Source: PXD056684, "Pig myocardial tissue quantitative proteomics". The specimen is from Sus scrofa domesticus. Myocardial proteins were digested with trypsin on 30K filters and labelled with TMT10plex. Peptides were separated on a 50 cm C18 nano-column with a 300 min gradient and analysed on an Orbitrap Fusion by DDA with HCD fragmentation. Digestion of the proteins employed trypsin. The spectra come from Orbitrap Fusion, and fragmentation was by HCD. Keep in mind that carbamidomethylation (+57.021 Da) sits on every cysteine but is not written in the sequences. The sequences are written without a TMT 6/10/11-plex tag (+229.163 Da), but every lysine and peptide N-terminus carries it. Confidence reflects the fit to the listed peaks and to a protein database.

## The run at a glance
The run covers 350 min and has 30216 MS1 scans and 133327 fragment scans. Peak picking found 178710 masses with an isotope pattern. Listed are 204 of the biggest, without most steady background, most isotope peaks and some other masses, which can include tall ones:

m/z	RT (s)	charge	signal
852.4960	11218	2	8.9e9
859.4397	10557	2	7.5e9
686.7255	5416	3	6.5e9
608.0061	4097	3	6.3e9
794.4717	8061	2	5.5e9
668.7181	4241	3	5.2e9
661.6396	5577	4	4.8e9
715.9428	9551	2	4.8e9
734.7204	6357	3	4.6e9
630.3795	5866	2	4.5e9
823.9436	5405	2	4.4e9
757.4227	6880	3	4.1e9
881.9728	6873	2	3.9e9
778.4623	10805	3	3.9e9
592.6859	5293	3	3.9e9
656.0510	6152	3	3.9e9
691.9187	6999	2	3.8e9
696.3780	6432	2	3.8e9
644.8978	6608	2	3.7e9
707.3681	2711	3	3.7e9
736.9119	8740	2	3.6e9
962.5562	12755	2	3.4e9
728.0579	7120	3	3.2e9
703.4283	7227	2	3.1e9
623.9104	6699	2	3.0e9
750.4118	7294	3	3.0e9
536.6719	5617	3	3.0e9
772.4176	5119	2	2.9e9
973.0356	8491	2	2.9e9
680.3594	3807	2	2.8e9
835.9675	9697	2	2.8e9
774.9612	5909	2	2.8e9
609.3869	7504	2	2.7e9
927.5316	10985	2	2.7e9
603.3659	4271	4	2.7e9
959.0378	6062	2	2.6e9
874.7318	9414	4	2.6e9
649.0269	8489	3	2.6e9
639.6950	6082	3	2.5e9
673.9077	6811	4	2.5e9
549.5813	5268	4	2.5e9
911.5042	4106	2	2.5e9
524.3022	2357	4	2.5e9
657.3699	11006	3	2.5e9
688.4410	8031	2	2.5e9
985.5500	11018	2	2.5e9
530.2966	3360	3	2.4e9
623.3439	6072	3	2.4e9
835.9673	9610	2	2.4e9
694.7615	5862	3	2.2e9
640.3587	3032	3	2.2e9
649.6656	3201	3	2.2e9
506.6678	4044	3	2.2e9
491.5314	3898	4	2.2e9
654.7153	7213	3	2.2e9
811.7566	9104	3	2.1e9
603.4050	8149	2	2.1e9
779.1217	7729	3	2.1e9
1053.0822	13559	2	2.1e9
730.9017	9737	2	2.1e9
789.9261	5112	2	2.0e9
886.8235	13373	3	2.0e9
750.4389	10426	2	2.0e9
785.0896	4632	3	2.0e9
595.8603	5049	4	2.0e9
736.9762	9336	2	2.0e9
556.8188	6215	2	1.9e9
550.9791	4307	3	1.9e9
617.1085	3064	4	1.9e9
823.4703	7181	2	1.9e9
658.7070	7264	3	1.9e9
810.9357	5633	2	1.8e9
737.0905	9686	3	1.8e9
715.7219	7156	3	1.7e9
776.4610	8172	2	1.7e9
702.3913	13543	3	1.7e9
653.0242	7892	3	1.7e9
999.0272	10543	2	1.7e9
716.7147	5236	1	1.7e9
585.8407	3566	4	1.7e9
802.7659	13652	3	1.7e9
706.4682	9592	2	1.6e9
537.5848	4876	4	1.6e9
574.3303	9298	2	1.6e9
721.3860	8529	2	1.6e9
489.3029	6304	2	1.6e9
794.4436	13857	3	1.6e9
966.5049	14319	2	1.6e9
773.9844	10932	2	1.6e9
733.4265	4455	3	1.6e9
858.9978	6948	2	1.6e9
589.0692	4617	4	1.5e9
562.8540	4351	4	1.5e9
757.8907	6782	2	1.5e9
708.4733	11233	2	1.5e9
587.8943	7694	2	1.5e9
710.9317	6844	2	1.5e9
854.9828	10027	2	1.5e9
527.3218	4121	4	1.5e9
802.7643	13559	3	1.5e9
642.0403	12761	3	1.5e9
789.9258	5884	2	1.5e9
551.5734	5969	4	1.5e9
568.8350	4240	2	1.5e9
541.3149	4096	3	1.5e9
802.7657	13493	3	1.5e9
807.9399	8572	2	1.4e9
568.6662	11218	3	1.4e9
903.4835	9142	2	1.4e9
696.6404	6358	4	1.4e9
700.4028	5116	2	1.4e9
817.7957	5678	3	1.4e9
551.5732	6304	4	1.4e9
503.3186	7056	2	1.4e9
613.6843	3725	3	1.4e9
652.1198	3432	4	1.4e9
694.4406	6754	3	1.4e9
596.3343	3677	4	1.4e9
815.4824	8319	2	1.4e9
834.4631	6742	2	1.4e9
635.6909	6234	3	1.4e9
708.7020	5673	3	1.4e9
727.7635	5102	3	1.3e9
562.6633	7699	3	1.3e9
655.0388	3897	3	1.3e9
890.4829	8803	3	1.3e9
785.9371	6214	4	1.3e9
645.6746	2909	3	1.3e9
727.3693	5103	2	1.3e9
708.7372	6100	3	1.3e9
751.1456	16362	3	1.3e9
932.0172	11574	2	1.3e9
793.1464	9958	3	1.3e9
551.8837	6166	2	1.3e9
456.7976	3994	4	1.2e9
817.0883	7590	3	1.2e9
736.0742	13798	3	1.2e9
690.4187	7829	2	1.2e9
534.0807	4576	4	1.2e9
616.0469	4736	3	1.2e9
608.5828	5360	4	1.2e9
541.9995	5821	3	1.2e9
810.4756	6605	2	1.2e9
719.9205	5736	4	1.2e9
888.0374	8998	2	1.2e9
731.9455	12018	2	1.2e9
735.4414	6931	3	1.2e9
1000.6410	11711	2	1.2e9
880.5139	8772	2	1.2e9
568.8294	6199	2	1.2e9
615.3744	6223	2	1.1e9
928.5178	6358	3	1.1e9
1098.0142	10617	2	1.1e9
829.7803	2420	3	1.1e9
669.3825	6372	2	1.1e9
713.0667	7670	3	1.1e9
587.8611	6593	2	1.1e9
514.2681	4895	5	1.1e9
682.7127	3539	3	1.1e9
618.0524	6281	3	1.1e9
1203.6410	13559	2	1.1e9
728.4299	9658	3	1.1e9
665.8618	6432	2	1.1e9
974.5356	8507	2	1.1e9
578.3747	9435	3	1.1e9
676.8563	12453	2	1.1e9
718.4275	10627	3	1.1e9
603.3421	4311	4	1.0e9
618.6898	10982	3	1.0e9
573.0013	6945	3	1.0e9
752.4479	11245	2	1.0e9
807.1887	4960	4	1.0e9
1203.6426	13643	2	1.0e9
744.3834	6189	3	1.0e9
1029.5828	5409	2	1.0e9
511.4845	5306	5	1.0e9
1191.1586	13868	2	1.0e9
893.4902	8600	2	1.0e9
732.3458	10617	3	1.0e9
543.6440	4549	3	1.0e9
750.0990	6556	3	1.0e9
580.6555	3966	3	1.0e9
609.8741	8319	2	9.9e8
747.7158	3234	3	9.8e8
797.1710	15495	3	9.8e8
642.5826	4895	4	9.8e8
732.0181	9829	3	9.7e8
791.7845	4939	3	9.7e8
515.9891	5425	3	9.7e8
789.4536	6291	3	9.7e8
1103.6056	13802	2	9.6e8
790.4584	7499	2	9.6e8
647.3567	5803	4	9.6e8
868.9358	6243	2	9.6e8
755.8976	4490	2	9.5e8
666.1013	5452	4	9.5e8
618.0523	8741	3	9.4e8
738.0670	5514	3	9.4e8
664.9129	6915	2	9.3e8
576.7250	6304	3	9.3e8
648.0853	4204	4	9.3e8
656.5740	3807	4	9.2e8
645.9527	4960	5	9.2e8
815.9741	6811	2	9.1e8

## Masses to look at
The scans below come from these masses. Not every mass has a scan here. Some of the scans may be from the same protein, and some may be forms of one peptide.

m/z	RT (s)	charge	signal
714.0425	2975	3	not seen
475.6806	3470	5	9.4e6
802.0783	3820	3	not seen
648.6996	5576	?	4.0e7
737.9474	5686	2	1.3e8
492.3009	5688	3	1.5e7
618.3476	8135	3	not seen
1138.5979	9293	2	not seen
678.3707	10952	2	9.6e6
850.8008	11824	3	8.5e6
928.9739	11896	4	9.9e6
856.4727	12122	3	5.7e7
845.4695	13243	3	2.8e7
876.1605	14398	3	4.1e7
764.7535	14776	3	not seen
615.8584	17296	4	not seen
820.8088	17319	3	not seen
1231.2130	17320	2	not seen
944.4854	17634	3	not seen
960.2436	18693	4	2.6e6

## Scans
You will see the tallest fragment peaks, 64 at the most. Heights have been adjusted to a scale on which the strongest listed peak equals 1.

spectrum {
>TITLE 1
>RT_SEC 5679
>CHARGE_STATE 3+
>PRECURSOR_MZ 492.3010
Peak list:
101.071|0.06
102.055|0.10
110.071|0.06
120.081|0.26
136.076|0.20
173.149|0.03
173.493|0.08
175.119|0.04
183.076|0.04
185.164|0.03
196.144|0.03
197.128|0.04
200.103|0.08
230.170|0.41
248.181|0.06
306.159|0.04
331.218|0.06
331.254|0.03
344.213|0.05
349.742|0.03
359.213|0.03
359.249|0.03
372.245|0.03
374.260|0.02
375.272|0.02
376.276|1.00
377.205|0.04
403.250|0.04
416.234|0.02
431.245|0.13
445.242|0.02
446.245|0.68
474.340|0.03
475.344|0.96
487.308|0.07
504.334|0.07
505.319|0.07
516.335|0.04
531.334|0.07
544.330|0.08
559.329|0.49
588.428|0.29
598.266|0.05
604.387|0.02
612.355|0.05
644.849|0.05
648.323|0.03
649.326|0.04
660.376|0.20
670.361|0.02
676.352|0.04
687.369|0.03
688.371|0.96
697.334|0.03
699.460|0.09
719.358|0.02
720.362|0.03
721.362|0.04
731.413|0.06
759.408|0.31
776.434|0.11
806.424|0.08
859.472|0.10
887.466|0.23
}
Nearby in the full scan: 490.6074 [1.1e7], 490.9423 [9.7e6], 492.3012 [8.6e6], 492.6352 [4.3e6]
Peak annotations:
  376.276 y1 +K
  475.344 y2 +V
  588.428 y3 +I
  331.218 b1 +T
  446.245 b2 +D
  559.329 b3 +L
  688.371 b4 +E
  759.408 b5 +A
  887.466 b6 +Q
  359.249 y1-NH3
  699.460 y4-NH3
  670.361 b4-H2O
  531.334 a3
  660.376 a4
  731.413 a5
  859.472 a6
  200.103 internal-AQ
  101.071 Q immonium
  102.055 E immonium
  230.170 cleaved tag
Peptide call: TDLEAQIVK
Posterior probability: 0.99
Close rivals: none
Source protein: Caveolin-3 (CAV3, Q3ZDQ5)

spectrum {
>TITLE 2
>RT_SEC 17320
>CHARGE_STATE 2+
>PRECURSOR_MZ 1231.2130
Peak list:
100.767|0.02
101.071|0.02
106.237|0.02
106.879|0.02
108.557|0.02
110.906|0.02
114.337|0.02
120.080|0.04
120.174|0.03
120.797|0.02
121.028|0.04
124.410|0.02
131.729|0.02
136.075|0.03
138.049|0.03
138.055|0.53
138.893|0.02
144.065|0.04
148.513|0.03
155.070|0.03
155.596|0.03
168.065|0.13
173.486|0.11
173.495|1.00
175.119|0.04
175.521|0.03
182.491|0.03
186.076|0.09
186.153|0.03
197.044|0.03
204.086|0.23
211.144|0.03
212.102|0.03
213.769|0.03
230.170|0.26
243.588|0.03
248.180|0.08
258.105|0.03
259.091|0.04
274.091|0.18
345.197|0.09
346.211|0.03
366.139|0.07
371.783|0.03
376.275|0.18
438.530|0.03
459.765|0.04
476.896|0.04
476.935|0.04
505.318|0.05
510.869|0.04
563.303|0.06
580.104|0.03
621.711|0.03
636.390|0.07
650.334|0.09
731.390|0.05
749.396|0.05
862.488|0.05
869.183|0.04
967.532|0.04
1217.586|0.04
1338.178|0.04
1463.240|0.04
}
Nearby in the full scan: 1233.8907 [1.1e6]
Peak annotations:
  376.275 y1 +K
  505.318 y2 +E
  345.197 b1 +D
  563.303 b3 +FA
  650.334 b4 +S
  749.396 b5 +V
  862.488 b6 +L
  731.390 b5-H2O
  120.080 F immonium
  230.170 cleaved tag
Peptide call: DFASVLTNASPLAVNLLEK with an M+1 precursor
Posterior probability: 0.85
Close rivals: none of these (prob. 0.15)
Source protein: Mitogen-activated protein kinase (MAPK12, A0A8D1B2L6)

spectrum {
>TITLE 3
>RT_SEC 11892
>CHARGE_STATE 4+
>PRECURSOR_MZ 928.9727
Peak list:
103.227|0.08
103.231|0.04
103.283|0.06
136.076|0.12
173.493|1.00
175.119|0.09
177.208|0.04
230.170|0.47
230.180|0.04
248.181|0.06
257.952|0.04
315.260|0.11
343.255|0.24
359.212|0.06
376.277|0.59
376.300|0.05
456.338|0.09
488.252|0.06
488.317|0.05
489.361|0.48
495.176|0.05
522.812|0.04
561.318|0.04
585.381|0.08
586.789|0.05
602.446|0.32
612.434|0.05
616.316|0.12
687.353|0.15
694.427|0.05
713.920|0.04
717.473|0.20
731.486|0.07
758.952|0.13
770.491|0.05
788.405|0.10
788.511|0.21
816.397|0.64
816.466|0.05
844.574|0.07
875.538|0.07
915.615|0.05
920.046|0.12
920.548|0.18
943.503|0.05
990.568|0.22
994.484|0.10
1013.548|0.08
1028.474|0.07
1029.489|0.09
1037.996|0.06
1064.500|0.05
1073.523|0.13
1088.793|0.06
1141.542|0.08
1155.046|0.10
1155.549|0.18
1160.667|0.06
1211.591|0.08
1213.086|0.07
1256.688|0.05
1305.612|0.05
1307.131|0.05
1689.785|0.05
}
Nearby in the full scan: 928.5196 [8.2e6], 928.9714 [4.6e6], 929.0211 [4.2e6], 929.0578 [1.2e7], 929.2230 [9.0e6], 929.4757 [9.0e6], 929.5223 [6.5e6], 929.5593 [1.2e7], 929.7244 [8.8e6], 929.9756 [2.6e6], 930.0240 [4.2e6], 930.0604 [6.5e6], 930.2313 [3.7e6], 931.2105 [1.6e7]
Peak annotations: no assignments
Peptide call: unknown

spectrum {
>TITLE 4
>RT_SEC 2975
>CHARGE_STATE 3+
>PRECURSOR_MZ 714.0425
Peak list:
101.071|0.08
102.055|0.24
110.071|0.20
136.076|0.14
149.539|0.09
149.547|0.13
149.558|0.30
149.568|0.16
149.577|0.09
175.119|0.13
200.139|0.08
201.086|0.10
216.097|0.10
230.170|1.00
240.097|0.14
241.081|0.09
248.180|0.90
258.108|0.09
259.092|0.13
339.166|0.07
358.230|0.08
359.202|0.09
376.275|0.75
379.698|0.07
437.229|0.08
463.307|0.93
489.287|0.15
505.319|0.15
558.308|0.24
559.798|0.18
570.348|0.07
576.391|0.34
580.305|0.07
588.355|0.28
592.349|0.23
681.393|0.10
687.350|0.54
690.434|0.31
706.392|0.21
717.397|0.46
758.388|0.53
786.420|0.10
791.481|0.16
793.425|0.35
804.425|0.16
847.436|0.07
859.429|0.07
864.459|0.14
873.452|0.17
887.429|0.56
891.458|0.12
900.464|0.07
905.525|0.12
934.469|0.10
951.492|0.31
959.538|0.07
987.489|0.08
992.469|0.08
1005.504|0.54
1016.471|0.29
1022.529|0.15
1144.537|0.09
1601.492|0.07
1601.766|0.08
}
Peak annotations:
  376.275 y1 +K
  505.319 y2 +E
  592.349 y3 +S
  706.392 y4 +N
  793.425 y5 +S
  864.459 y6 +A
  951.492 y7 +S
  1022.529 y8 +A
  489.287 b3 +TAS
  588.355 b4 +V
  717.397 b5 +E
  804.425 b6 +S
  891.458 b7 +S
  1005.504 b8 +N
  847.436 y6-NH3
  934.469 y7-NH3
  559.798 y9-NH3++
  570.348 b4-H2O
  786.420 b6-H2O
  873.452 b7-H2O
  987.489 b8-H2O
  102.055 E immonium
  230.170 cleaved tag
Peptide call: TASVESSNLASASNSEK
Posterior probability: 0.99
Close rivals: none
Source protein: UBX domain-containing protein 4 (A0A480YUH1)

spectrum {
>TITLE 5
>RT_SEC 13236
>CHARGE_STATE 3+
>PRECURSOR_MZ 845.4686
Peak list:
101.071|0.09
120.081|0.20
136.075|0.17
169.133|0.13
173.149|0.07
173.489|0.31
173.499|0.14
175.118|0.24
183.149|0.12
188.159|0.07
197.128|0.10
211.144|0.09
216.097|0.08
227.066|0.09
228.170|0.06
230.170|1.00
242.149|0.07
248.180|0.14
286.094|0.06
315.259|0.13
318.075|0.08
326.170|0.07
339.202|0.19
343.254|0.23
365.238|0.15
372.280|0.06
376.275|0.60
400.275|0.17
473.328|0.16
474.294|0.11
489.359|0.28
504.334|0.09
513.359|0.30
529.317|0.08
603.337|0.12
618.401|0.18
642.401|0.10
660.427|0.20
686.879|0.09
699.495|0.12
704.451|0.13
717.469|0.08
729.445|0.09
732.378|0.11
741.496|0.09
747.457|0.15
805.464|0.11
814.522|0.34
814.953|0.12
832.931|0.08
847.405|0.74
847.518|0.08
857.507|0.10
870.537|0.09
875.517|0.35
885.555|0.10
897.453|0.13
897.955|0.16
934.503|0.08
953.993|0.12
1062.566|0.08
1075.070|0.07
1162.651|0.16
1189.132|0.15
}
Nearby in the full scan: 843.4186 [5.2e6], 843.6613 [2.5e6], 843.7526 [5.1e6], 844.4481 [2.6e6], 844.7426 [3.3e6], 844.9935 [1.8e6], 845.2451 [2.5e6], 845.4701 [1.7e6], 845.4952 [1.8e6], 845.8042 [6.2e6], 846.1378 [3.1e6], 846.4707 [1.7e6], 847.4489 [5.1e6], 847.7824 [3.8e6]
Peak annotations:
  175.118 y1 +R
  741.496 y6
  870.537 y7 +E
  1162.651 y9 +YE
  343.254 b1 +L
  474.294 b2 +M
  603.337 b3 +E
  732.378 b4 +E
  847.405 b5 +D
  686.879 b8++ +PAK
  832.931 b10++ +YE
  897.453 b11++ +E
  953.993 b12++ +L
  315.259 a1
  101.071 Q immonium
  136.075 Y immonium
  230.170 cleaved tag
  897.955 b11++ M+1
Peptide call: LMEEDPAKYEELLQVIR
Posterior probability: 0.99
Close rivals: none
Source protein: 5-demethoxyubiquinone hydroxylase, mitochondrial isoform 1 (A0A480KBF1)

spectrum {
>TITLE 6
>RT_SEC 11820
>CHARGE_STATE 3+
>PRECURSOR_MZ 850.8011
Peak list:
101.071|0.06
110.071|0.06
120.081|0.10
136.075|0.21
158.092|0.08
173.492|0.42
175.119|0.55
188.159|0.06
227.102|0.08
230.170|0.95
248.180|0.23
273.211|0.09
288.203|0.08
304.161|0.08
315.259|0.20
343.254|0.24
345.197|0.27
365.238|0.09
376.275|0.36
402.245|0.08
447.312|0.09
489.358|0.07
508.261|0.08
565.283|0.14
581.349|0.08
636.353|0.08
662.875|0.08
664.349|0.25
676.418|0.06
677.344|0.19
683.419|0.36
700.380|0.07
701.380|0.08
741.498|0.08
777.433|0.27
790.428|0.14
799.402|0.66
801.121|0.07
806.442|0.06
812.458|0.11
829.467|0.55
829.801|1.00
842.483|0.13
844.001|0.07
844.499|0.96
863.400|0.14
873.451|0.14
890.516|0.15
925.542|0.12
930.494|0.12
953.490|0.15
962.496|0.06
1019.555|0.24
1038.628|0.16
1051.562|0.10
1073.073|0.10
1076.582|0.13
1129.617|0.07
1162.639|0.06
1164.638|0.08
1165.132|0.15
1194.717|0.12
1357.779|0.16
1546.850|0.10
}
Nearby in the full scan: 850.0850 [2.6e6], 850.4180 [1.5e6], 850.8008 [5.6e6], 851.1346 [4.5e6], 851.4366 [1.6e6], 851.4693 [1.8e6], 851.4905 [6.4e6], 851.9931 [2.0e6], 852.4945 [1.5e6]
Against scan 5, this peptide measures about 16.00 Da heavier. The peaks in common include that scan's b1, y1, y6 and y9. Shifted by that mass: that scan's b5 to 863.400.
Peak annotations:
  175.119 y1 +R
  288.203 y2 +I
  741.498 y6
  1162.639 y9 +YEE
  844.499 y12++ +PAK
  343.254 b1 +L
  863.400 b5
  158.092 y1-NH3
  799.402 b5-CH4SO
  315.259 a1
  829.467 parent-CH4SO+++
  101.071 Q immonium
  136.075 Y immonium
  230.170 cleaved tag
  829.801 parent-CH4SO+++ M+1
Peptide call: LM(ox)EEDPAKYEELLQVIR
Posterior probability: 0.90
Close rivals: none
Source protein: 5-demethoxyubiquinone hydroxylase, mitochondrial isoform 1 (A0A480KBF1)

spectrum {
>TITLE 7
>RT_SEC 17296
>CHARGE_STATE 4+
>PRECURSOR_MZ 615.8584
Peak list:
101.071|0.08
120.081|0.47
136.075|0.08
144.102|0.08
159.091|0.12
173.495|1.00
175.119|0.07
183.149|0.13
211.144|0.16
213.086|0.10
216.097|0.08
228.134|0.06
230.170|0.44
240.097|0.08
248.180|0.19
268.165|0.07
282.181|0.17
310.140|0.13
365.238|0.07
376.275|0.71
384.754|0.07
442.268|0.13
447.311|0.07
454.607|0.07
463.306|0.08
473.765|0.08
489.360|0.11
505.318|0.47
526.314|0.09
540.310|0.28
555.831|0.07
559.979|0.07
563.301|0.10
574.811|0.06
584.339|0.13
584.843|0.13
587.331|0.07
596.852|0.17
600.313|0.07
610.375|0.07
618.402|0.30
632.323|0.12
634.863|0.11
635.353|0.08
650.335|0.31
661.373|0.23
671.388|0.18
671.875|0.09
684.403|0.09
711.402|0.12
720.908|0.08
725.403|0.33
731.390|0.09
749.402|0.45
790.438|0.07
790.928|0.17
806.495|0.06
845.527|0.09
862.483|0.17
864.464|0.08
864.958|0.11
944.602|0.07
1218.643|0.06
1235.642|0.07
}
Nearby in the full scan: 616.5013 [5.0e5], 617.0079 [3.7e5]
Peak annotations:
  376.275 y1 +K
  505.318 y2 +E
  618.402 y3 +L
  845.527 y5 +NL
  944.602 y6 +V
  563.301 b3 +DFA
  650.335 b4 +S
  749.402 b5 +V
  862.483 b6 +L
  1235.642 b10
  632.323 b4-H2O
  731.390 b5-H2O
  282.181 internal-PLA
  120.081 F immonium
  230.170 cleaved tag
Peptide call: DFASVLTNASPLAVNLLEK
Posterior probability: 0.99
Close rivals: none
Source protein: Mitogen-activated protein kinase (MAPK12, A0A8D1B2L6)

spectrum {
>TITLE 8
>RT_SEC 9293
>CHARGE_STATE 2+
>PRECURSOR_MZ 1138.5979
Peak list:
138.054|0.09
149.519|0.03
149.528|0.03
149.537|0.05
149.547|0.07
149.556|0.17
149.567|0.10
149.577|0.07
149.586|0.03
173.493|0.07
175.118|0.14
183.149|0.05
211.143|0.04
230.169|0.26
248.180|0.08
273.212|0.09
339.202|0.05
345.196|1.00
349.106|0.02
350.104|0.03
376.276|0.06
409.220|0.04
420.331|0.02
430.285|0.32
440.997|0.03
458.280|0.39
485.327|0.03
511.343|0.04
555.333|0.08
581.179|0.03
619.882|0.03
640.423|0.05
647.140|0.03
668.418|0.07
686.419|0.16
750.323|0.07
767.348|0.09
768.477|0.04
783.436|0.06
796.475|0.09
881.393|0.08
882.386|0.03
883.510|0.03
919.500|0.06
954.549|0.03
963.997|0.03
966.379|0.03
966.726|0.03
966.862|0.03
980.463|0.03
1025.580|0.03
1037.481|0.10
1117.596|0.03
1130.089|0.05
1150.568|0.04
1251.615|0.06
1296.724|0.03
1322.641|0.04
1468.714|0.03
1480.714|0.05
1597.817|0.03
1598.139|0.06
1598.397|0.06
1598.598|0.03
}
Peak annotations:
  175.118 y1 +R
  409.220 y3 +AY
  767.348 y6 +PCT
  881.393 y7 +N
  980.463 y8 +V
  1037.481 y9 +G
  1150.568 y10 +L
  1251.615 y11 +T
  1322.641 y12 +A
  1480.714 y14 +SA
  345.196 b1 +D
  458.280 b2 +I
  555.333 b3 +P
  668.418 b4 +L
  796.475 b5 +Q
  883.510 b6 +S
  954.549 b7 +A
  1025.580 b8 +A
  1296.724 b11 +TLG
  750.323 y6-NH3
  430.285 a2
  640.423 a4
  768.477 a5
  1130.089 parent-NH3++
  183.149 internal-IP-CO
  211.143 internal-IP
  339.202 internal-PLQ
  230.169 cleaved tag
Peptide call: DIPLQSAATLGVNPCTAYR
Posterior probability: 0.99
Close rivals: none
Source protein: Enoyl-[acyl-carrier-protein] reductase, mitochondrial (MECR, A0A8D1Q9W1)

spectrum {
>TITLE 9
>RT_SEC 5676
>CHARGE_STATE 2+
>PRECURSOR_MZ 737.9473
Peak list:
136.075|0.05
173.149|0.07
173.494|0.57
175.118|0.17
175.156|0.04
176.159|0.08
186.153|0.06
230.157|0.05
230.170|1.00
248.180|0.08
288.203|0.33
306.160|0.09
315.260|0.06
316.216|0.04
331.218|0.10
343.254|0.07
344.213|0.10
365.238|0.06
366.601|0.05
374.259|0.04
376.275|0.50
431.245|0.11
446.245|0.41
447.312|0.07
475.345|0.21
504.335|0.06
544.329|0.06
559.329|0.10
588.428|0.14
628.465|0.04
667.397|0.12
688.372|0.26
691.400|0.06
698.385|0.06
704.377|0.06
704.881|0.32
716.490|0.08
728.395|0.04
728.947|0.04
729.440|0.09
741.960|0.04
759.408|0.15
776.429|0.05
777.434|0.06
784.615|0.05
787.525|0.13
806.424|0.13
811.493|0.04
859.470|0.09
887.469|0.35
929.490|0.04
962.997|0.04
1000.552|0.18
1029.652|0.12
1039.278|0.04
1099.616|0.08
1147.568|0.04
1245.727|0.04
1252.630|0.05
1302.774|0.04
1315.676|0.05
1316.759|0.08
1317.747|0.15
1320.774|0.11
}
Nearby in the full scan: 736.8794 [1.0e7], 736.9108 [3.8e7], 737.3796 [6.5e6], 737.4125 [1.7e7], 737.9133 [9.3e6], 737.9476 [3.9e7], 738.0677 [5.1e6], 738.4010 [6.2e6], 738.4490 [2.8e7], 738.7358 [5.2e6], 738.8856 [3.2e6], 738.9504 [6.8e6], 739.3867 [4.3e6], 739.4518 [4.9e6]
Same neutral mass as scan 1, at another charge and at about the same time. Recurring here: scan 1's b2, b3, b4, b5, b6, y1, y2 and y3.
Peak annotations:
  376.275 y1 +K
  475.345 y2 +V
  588.428 y3 +I
  716.490 y4 +Q
  787.525 y5 +A
  1029.652 y7 +LE
  331.218 b1 +T
  446.245 b2 +D
  559.329 b3 +L
  688.372 b4 +E
  759.408 b5 +A
  887.469 b6 +Q
  1000.552 b7 +I
  1099.616 b8 +V
  859.470 a6
  728.947 parent-H2O++
  729.440 parent-NH3++
  230.170 cleaved tag
Peptide call: TDLEAQIVK
Posterior probability: 0.99
Close rivals: none
Source protein: Caveolin-3 (CAV3, Q3ZDQ5)
Probably co-isolated: NSLFDYQK (2+), giving b2 431.245, y2 504.335, b3 544.329, y3 667.397, b4 691.400, b5 806.424, y5 929.490

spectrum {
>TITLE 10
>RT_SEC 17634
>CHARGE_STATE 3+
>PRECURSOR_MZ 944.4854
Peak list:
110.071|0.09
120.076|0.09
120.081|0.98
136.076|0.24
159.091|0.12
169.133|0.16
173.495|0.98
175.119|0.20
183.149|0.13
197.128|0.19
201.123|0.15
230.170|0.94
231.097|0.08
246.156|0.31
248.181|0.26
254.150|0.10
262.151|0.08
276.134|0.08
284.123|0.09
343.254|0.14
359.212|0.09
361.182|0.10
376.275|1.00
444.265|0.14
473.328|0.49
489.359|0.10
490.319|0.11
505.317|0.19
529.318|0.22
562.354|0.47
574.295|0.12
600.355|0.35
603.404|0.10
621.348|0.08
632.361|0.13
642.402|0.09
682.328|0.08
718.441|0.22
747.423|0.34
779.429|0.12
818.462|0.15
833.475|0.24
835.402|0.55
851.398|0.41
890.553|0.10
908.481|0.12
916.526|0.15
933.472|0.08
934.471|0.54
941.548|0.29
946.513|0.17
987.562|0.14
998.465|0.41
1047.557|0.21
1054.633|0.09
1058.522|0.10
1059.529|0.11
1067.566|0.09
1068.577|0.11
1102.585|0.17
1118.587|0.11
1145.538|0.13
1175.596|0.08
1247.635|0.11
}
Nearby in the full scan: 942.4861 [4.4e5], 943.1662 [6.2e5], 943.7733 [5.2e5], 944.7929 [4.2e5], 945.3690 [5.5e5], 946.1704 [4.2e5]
Peak annotations:
  376.275 y1 +K
  562.354 y2 +W
  718.441 y4 +GV
  833.475 y5 +D
  1067.566 y7 +SF
  444.265 b2 +VD
  835.402 b5 +FED
  934.471 b6 +V
  1047.557 b7 +I
  1118.587 b8 +A
  1247.635 b9 +E
  254.150 internal-PVG
  120.081 F immonium
  136.076 Y immonium
  159.091 W immonium
  230.170 cleaved tag
  1068.577 y7 M+1
Peptide call: VDFEDVIAEPVGTYSFDGVWK
Posterior probability: 0.99
Close rivals: none
Source protein: Caveolin-3 (CAV3, Q3ZDQ5)
Probably co-isolated: IYDDDFFQNLDGVANALDNVDAR (3+), giving y1 175.119, y2 246.156, y3 361.182, y5 574.295, b3 621.348, b5 851.398, b6 998.465, y10 1058.522, b7 1145.538

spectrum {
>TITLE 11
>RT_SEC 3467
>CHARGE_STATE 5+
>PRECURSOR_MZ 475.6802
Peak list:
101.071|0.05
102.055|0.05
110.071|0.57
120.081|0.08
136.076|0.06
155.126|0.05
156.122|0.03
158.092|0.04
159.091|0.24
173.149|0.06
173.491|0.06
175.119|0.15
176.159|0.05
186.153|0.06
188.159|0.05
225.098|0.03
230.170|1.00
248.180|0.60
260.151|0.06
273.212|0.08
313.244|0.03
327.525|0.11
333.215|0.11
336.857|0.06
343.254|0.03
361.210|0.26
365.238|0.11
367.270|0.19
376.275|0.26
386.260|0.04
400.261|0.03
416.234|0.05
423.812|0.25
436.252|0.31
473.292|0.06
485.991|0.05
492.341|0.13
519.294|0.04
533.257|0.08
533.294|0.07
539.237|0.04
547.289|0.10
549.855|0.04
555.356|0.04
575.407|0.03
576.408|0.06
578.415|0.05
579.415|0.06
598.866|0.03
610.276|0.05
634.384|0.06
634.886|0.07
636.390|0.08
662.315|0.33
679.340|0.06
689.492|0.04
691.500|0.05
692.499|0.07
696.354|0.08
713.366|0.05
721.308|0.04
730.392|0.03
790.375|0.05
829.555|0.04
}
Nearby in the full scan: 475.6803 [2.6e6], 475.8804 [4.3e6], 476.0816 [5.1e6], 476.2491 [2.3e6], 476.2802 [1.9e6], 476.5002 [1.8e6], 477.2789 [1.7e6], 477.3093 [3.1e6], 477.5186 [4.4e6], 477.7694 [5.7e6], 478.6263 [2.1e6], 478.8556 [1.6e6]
Peak annotations:
  376.275 y1 +K
  367.270 y2++ +K
  423.812 y3++ +L
  492.341 y4++ +H
  549.855 y5++ +D
  485.991 y6+++ +K
  361.210 b1 +M
  547.289 b2 +W
  662.315 b3 +D
  790.375 b4 +Q
  696.354 b7++ +EKD
  333.215 a1
  519.294 a2
  730.392 internal-DQEK
  101.071 Q immonium
  102.055 E immonium
  110.071 H immonium
  159.091 W immonium
  230.170 cleaved tag
Peptide call: MWDQEKDHLKK
Posterior probability: 0.99
Close rivals: none
Source protein: 5-demethoxyubiquinone hydroxylase, mitochondrial isoform 1 (A0A480KBF1)

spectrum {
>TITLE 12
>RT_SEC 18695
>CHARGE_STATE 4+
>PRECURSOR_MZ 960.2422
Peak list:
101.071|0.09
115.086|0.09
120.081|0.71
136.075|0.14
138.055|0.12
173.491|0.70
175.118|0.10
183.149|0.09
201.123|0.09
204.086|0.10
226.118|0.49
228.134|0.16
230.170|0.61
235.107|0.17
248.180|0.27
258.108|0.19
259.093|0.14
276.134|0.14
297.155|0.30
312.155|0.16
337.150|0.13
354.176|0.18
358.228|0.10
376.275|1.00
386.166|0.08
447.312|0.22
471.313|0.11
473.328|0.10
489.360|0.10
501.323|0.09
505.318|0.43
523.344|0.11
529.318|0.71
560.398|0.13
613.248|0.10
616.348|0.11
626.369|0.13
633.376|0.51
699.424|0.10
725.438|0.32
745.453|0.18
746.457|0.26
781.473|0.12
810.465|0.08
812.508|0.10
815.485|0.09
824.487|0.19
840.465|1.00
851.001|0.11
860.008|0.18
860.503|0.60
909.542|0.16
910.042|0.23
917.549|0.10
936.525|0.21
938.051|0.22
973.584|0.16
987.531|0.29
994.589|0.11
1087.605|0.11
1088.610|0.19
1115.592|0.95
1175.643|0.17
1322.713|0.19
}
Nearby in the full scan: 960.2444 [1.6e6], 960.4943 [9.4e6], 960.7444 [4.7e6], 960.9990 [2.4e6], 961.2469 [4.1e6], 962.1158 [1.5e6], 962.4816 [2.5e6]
Peak annotations:
  376.275 y1 +K
  505.318 y2 +E
  633.376 y3 +Q
  746.457 y4 +L
  860.503 y5 +N
  973.584 y6 +I
  1088.610 y7 +D
  1175.643 y8 +S
  1322.713 y9 +F
  529.318 b3 +GLE
  626.369 b4 +P
  725.438 b5 +V
  840.465 b6 +D
  987.531 b7 +F
  1115.592 b8 +Q
  616.348 y3-NH3
  501.323 a3
  201.123 internal-TV
  226.118 internal-QP
  228.134 internal-IN
  235.107 internal-FS
  258.108 internal-QE
  276.134 internal-FQ
  297.155 internal-PQA
  312.155 internal-PVD
  354.176 internal-QPQ
  101.071 Q immonium
  120.081 F immonium
  230.170 cleaved tag
Peptide call: GLEPVDFQPQAGFAAEGVESGTVFSDINLQEK
Posterior probability: 0.90
Close rivals: none
Source protein: CXXC motif containing zinc binding protein (A0A480U678)

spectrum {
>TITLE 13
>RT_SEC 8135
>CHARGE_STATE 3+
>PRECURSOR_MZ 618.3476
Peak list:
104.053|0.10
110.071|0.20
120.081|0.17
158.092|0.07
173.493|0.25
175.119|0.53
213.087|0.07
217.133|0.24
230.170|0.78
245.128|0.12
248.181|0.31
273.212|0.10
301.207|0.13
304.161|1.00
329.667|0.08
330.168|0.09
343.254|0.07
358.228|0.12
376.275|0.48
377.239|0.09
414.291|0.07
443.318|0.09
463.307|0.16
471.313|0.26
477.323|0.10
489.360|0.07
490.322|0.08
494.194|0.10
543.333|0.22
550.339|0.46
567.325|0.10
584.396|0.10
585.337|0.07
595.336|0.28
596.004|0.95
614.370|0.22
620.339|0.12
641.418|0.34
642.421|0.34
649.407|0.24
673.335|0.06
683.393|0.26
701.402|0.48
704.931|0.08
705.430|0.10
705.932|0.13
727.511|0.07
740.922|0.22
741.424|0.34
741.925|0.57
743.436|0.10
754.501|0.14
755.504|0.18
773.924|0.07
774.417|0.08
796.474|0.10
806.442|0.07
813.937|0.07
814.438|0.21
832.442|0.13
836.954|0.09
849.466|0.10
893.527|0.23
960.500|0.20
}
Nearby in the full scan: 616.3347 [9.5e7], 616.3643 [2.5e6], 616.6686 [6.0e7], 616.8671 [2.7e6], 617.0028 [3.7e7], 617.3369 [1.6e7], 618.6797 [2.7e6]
Peak annotations:
  376.275 y1 +K
  463.307 y2 +S
  550.339 y3 +S
  649.407 y4 +V
  796.474 y5 +F
  893.527 y6 +P
  620.339 y9++ +SMQ
  301.207 b1 +A
  414.291 b2 +L
  543.333 b3 +E
  614.370 b4 +A
  701.402 b5 +S
  832.442 b6 +M
  960.500 b7 +Q
  683.393 b5-H2O
  814.438 b6-H2O
  273.212 a1
  104.053 M immonium
  120.081 F immonium
  230.170 cleaved tag
Peptide call: ALEASMQPFVSSK
Posterior probability: 0.99
Close rivals: none
Source protein: Enoyl-[acyl-carrier-protein] reductase, mitochondrial (MECR, A0A8D1Q9W1)

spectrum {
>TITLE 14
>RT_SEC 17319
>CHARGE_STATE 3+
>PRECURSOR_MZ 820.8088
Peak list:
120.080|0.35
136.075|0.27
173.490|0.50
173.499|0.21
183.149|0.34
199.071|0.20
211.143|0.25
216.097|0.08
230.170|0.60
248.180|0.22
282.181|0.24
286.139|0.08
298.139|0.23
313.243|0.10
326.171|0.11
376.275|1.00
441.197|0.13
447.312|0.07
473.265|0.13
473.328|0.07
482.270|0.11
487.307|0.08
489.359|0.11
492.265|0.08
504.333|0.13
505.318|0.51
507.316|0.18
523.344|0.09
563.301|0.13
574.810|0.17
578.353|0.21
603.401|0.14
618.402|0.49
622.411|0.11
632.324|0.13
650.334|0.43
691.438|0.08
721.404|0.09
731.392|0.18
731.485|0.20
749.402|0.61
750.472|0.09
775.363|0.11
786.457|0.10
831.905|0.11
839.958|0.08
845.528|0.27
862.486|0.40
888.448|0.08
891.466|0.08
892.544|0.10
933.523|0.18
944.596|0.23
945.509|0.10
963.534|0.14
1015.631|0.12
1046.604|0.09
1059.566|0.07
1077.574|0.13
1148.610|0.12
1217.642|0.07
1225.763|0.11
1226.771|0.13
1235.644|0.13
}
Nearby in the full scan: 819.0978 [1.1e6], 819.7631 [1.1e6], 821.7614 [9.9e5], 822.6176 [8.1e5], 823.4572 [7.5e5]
The same neutral mass as scan 7, at another charge and at about the same time. The peaks in common include scan 7's b5, b6, b10, y1, y2, y3, y5 and y6.
Peak annotations:
  376.275 y1 +K
  505.318 y2 +E
  618.402 y3 +L
  731.485 y4 +L
  845.528 y5 +N
  944.596 y6 +V
  1015.631 y7 +A
  1225.763 y9 +PL
  492.265 b2 +DF
  563.301 b3 +A
  650.334 b4 +S
  749.402 b5 +V
  862.486 b6 +L
  963.534 b7 +T
  1077.574 b8 +N
  1148.610 b9 +A
  1235.644 b10 +S
  487.307 y2-H2O
  632.324 b4-H2O
  731.392 b5-H2O
  1059.566 b8-H2O
  1217.642 b10-H2O
  721.404 a5
  183.149 internal-PL-CO
  211.143 internal-PL
  216.097 internal-TN
  282.181 internal-PLA
  120.080 F immonium
  230.170 cleaved tag
  1226.771 y9 M+1
Peptide call: DFASVLTNASPLAVNLLEK
Posterior probability: 0.99
Close rivals: none
Source protein: Mitogen-activated protein kinase (MAPK12, A0A8D1B2L6)

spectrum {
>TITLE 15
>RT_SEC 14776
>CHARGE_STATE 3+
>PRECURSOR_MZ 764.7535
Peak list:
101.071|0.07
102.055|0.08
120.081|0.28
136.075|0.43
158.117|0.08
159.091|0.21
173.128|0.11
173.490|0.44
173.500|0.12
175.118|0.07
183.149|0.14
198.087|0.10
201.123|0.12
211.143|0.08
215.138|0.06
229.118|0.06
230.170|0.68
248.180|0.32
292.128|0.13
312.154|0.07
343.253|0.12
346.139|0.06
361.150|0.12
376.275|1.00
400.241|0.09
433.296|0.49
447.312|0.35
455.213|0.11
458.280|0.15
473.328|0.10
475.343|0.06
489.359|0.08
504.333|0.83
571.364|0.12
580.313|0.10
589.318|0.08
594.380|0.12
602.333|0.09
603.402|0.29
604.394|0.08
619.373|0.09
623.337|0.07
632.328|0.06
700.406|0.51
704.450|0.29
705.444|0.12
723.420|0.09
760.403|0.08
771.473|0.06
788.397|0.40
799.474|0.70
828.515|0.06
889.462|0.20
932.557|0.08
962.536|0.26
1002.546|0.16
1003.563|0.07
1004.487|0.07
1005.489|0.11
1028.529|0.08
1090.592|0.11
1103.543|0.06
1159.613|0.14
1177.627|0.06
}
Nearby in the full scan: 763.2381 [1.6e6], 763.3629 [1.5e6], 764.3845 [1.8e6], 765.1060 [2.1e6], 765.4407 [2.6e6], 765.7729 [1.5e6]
Peak annotations:
  376.275 y1 +K
  447.312 y2 +A
  594.380 y3 +F
  723.420 y4 +E
  343.253 b1 +L
  632.328 b3 +CE
  889.462 b6 +ISG
  1002.546 b7 +I
  102.055 E immonium
  120.081 F immonium
  230.170 cleaved tag
Peptide call: LCEISGIPLEDIEFAK
Posterior probability: 0.95
Close rivals: none
Source protein: Ubiquitin carboxyl-terminal hydrolase 47 (A0A8D1Y4M3)

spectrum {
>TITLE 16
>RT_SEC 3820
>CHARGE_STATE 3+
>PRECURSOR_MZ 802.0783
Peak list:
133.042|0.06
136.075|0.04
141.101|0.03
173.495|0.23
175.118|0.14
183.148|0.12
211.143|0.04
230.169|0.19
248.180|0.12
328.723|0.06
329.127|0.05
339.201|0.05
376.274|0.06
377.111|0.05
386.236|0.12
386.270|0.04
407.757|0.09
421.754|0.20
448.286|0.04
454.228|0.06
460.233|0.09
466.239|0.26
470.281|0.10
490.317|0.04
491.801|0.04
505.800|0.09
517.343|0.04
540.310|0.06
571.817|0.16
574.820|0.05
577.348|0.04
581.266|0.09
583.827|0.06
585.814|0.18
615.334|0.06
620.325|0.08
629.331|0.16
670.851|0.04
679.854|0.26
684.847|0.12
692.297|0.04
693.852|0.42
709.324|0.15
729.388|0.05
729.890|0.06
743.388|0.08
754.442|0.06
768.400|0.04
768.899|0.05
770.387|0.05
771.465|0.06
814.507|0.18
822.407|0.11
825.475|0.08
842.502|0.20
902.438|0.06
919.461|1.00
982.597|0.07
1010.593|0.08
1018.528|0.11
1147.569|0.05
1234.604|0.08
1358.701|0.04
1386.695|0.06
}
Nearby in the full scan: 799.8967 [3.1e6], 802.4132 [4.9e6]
Peak annotations:
  175.118 y1 +R
  466.239 y3 +YQ
  581.266 y4 +D
  709.324 y5 +Q
  822.407 y6 +L
  919.461 y7 +P
  460.233 y7++
  1018.528 y8 +V
  1147.569 y9 +E
  1234.604 y10 +S
  386.270 b1 +R
  771.465 b5
  386.236 b5++
  842.502 b6 +A
  421.754 b6++
  470.281 b7++ +P
  1010.593 b8 +A
  505.800 b8++
  585.814 b9++ +C
  629.331 b10++ +S
  1386.695 b11 +E
  693.852 b11++
  743.388 b12++ +V
  692.297 y5-NH3
  902.438 y7-NH3
  754.442 b5-NH3
  825.475 b6-NH3
  620.325 b10-H2O++
  684.847 b11-H2O++
  814.507 a6
  982.597 a8
  1358.701 a11
  183.148 internal-PL-CO
  211.143 internal-PL
  329.127 internal-PAC
  339.201 internal-PLQ
  377.111 internal-CSE
  454.228 internal-PLQD
  133.042 C(cam) immonium
  136.075 Y immonium
  230.169 cleaved tag
Peptide call: RGQLSAPACSEVPLQDYQR
Posterior probability: 0.99
Close rivals: none
Source protein: Enoyl-[acyl-carrier-protein] reductase, mitochondrial (MECR, A0A8D1Q9W1)

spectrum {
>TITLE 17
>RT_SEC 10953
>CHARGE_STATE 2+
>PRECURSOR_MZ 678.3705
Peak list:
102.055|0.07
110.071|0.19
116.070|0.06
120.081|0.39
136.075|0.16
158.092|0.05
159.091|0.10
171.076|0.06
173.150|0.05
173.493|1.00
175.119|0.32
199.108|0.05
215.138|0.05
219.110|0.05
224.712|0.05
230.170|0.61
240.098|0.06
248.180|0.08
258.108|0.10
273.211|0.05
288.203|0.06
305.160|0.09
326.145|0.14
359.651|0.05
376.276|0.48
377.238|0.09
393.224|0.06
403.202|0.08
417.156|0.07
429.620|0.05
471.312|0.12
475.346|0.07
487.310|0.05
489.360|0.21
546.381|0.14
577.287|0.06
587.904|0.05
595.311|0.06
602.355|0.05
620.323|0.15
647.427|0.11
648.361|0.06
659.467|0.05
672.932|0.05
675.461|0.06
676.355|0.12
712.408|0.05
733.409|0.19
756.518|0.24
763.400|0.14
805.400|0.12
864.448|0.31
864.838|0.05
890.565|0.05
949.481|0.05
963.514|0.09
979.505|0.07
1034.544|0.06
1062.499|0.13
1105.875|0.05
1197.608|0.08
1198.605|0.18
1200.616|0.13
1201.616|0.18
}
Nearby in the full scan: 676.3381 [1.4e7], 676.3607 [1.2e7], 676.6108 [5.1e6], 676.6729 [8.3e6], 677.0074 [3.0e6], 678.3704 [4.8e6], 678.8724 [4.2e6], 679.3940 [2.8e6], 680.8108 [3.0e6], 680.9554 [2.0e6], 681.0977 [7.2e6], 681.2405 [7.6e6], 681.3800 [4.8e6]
Peak annotations:
  175.119 y1 +R
  393.224 y3 +AF
  979.505 y8
  377.238 b1 +F
  620.323 b3 +NE
  733.409 b4 +L
  864.448 b5 +M
  963.514 b6 +V
  1034.544 b7 +A
  158.092 y1-NH3
  305.160 y2-NH3
  102.055 E immonium
  120.081 F immonium
  230.170 cleaved tag
Peptide call: FNELMVAFR
Posterior probability: 0.99
Close rivals: none
Source protein: 5-demethoxyubiquinone hydroxylase, mitochondrial isoform 1 (A0A480KBF1)

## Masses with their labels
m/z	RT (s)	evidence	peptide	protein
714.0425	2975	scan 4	TASVESSNLASASNSEK	UBX domain-containing protein 4 (A0A480YUH1)
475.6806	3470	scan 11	MWDQEKDHLKK	5-demethoxyubiquinone hydroxylase, mitochondrial isoform 1 (A0A480KBF1)
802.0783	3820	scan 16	RGQLSAPACSEVPLQDYQR	MECR
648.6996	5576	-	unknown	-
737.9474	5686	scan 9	TDLEAQIVK	CAV3
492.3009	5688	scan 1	TDLEAQIVK	CAV3
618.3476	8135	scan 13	ALEASMQPFVSSK	MECR
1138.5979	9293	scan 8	DIPLQSAATLGVNPCTAYR	MECR
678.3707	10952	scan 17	FNELMVAFR	5-demethoxyubiquinone hydroxylase, mitochondrial isoform 1 (A0A480KBF1)
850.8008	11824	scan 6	LM(ox)EEDPAKYEELLQVIR	5-demethoxyubiquinone hydroxylase, mitochondrial isoform 1 (A0A480KBF1)
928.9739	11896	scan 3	unknown	-
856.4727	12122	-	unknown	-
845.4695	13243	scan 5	LMEEDPAKYEELLQVIR	5-demethoxyubiquinone hydroxylase, mitochondrial isoform 1 (A0A480KBF1)
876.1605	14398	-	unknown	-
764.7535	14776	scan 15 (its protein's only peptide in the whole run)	LCEISGIPLEDIEFAK	Ubiquitin carboxyl-terminal hydrolase 47 (A0A8D1Y4M3) (rests on one peptide)
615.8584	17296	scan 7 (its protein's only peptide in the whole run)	DFASVLTNASPLAVNLLEK	MAPK12 (rests on one peptide)
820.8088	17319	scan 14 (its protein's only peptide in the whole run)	DFASVLTNASPLAVNLLEK	MAPK12 (rests on one peptide)
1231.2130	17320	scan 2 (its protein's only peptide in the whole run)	DFASVLTNASPLAVNLLEK with an M+1 precursor	MAPK12 (rests on one peptide)
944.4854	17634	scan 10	VDFEDVIAEPVGTYSFDGVWK	CAV3
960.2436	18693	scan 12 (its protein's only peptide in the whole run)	GLEPVDFQPQAGFAAEGVESGTVFSDINLQEK	CXXC motif containing zinc binding protein (A0A480U678) (rests on one peptide)

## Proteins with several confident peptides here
- Scans 1, 9 and 10: 2 peptides of Caveolin-3 (CAV3, Q3ZDQ5). These scans cover residues 7-15 and 39-59 of its 151 residues.
- Scans 5, 6, 11 and 17: 3 peptides of 5-demethoxyubiquinone hydroxylase, mitochondrial isoform 1 (A0A480KBF1). These scans cover residues 93-112 and 163-179 of its 224 residues.
- Scans 8, 13 and 16: 3 peptides of Enoyl-[acyl-carrier-protein] reductase, mitochondrial (MECR, A0A8D1Q9W1). These scans cover residues 156-174 and 389-420 of its 426 residues.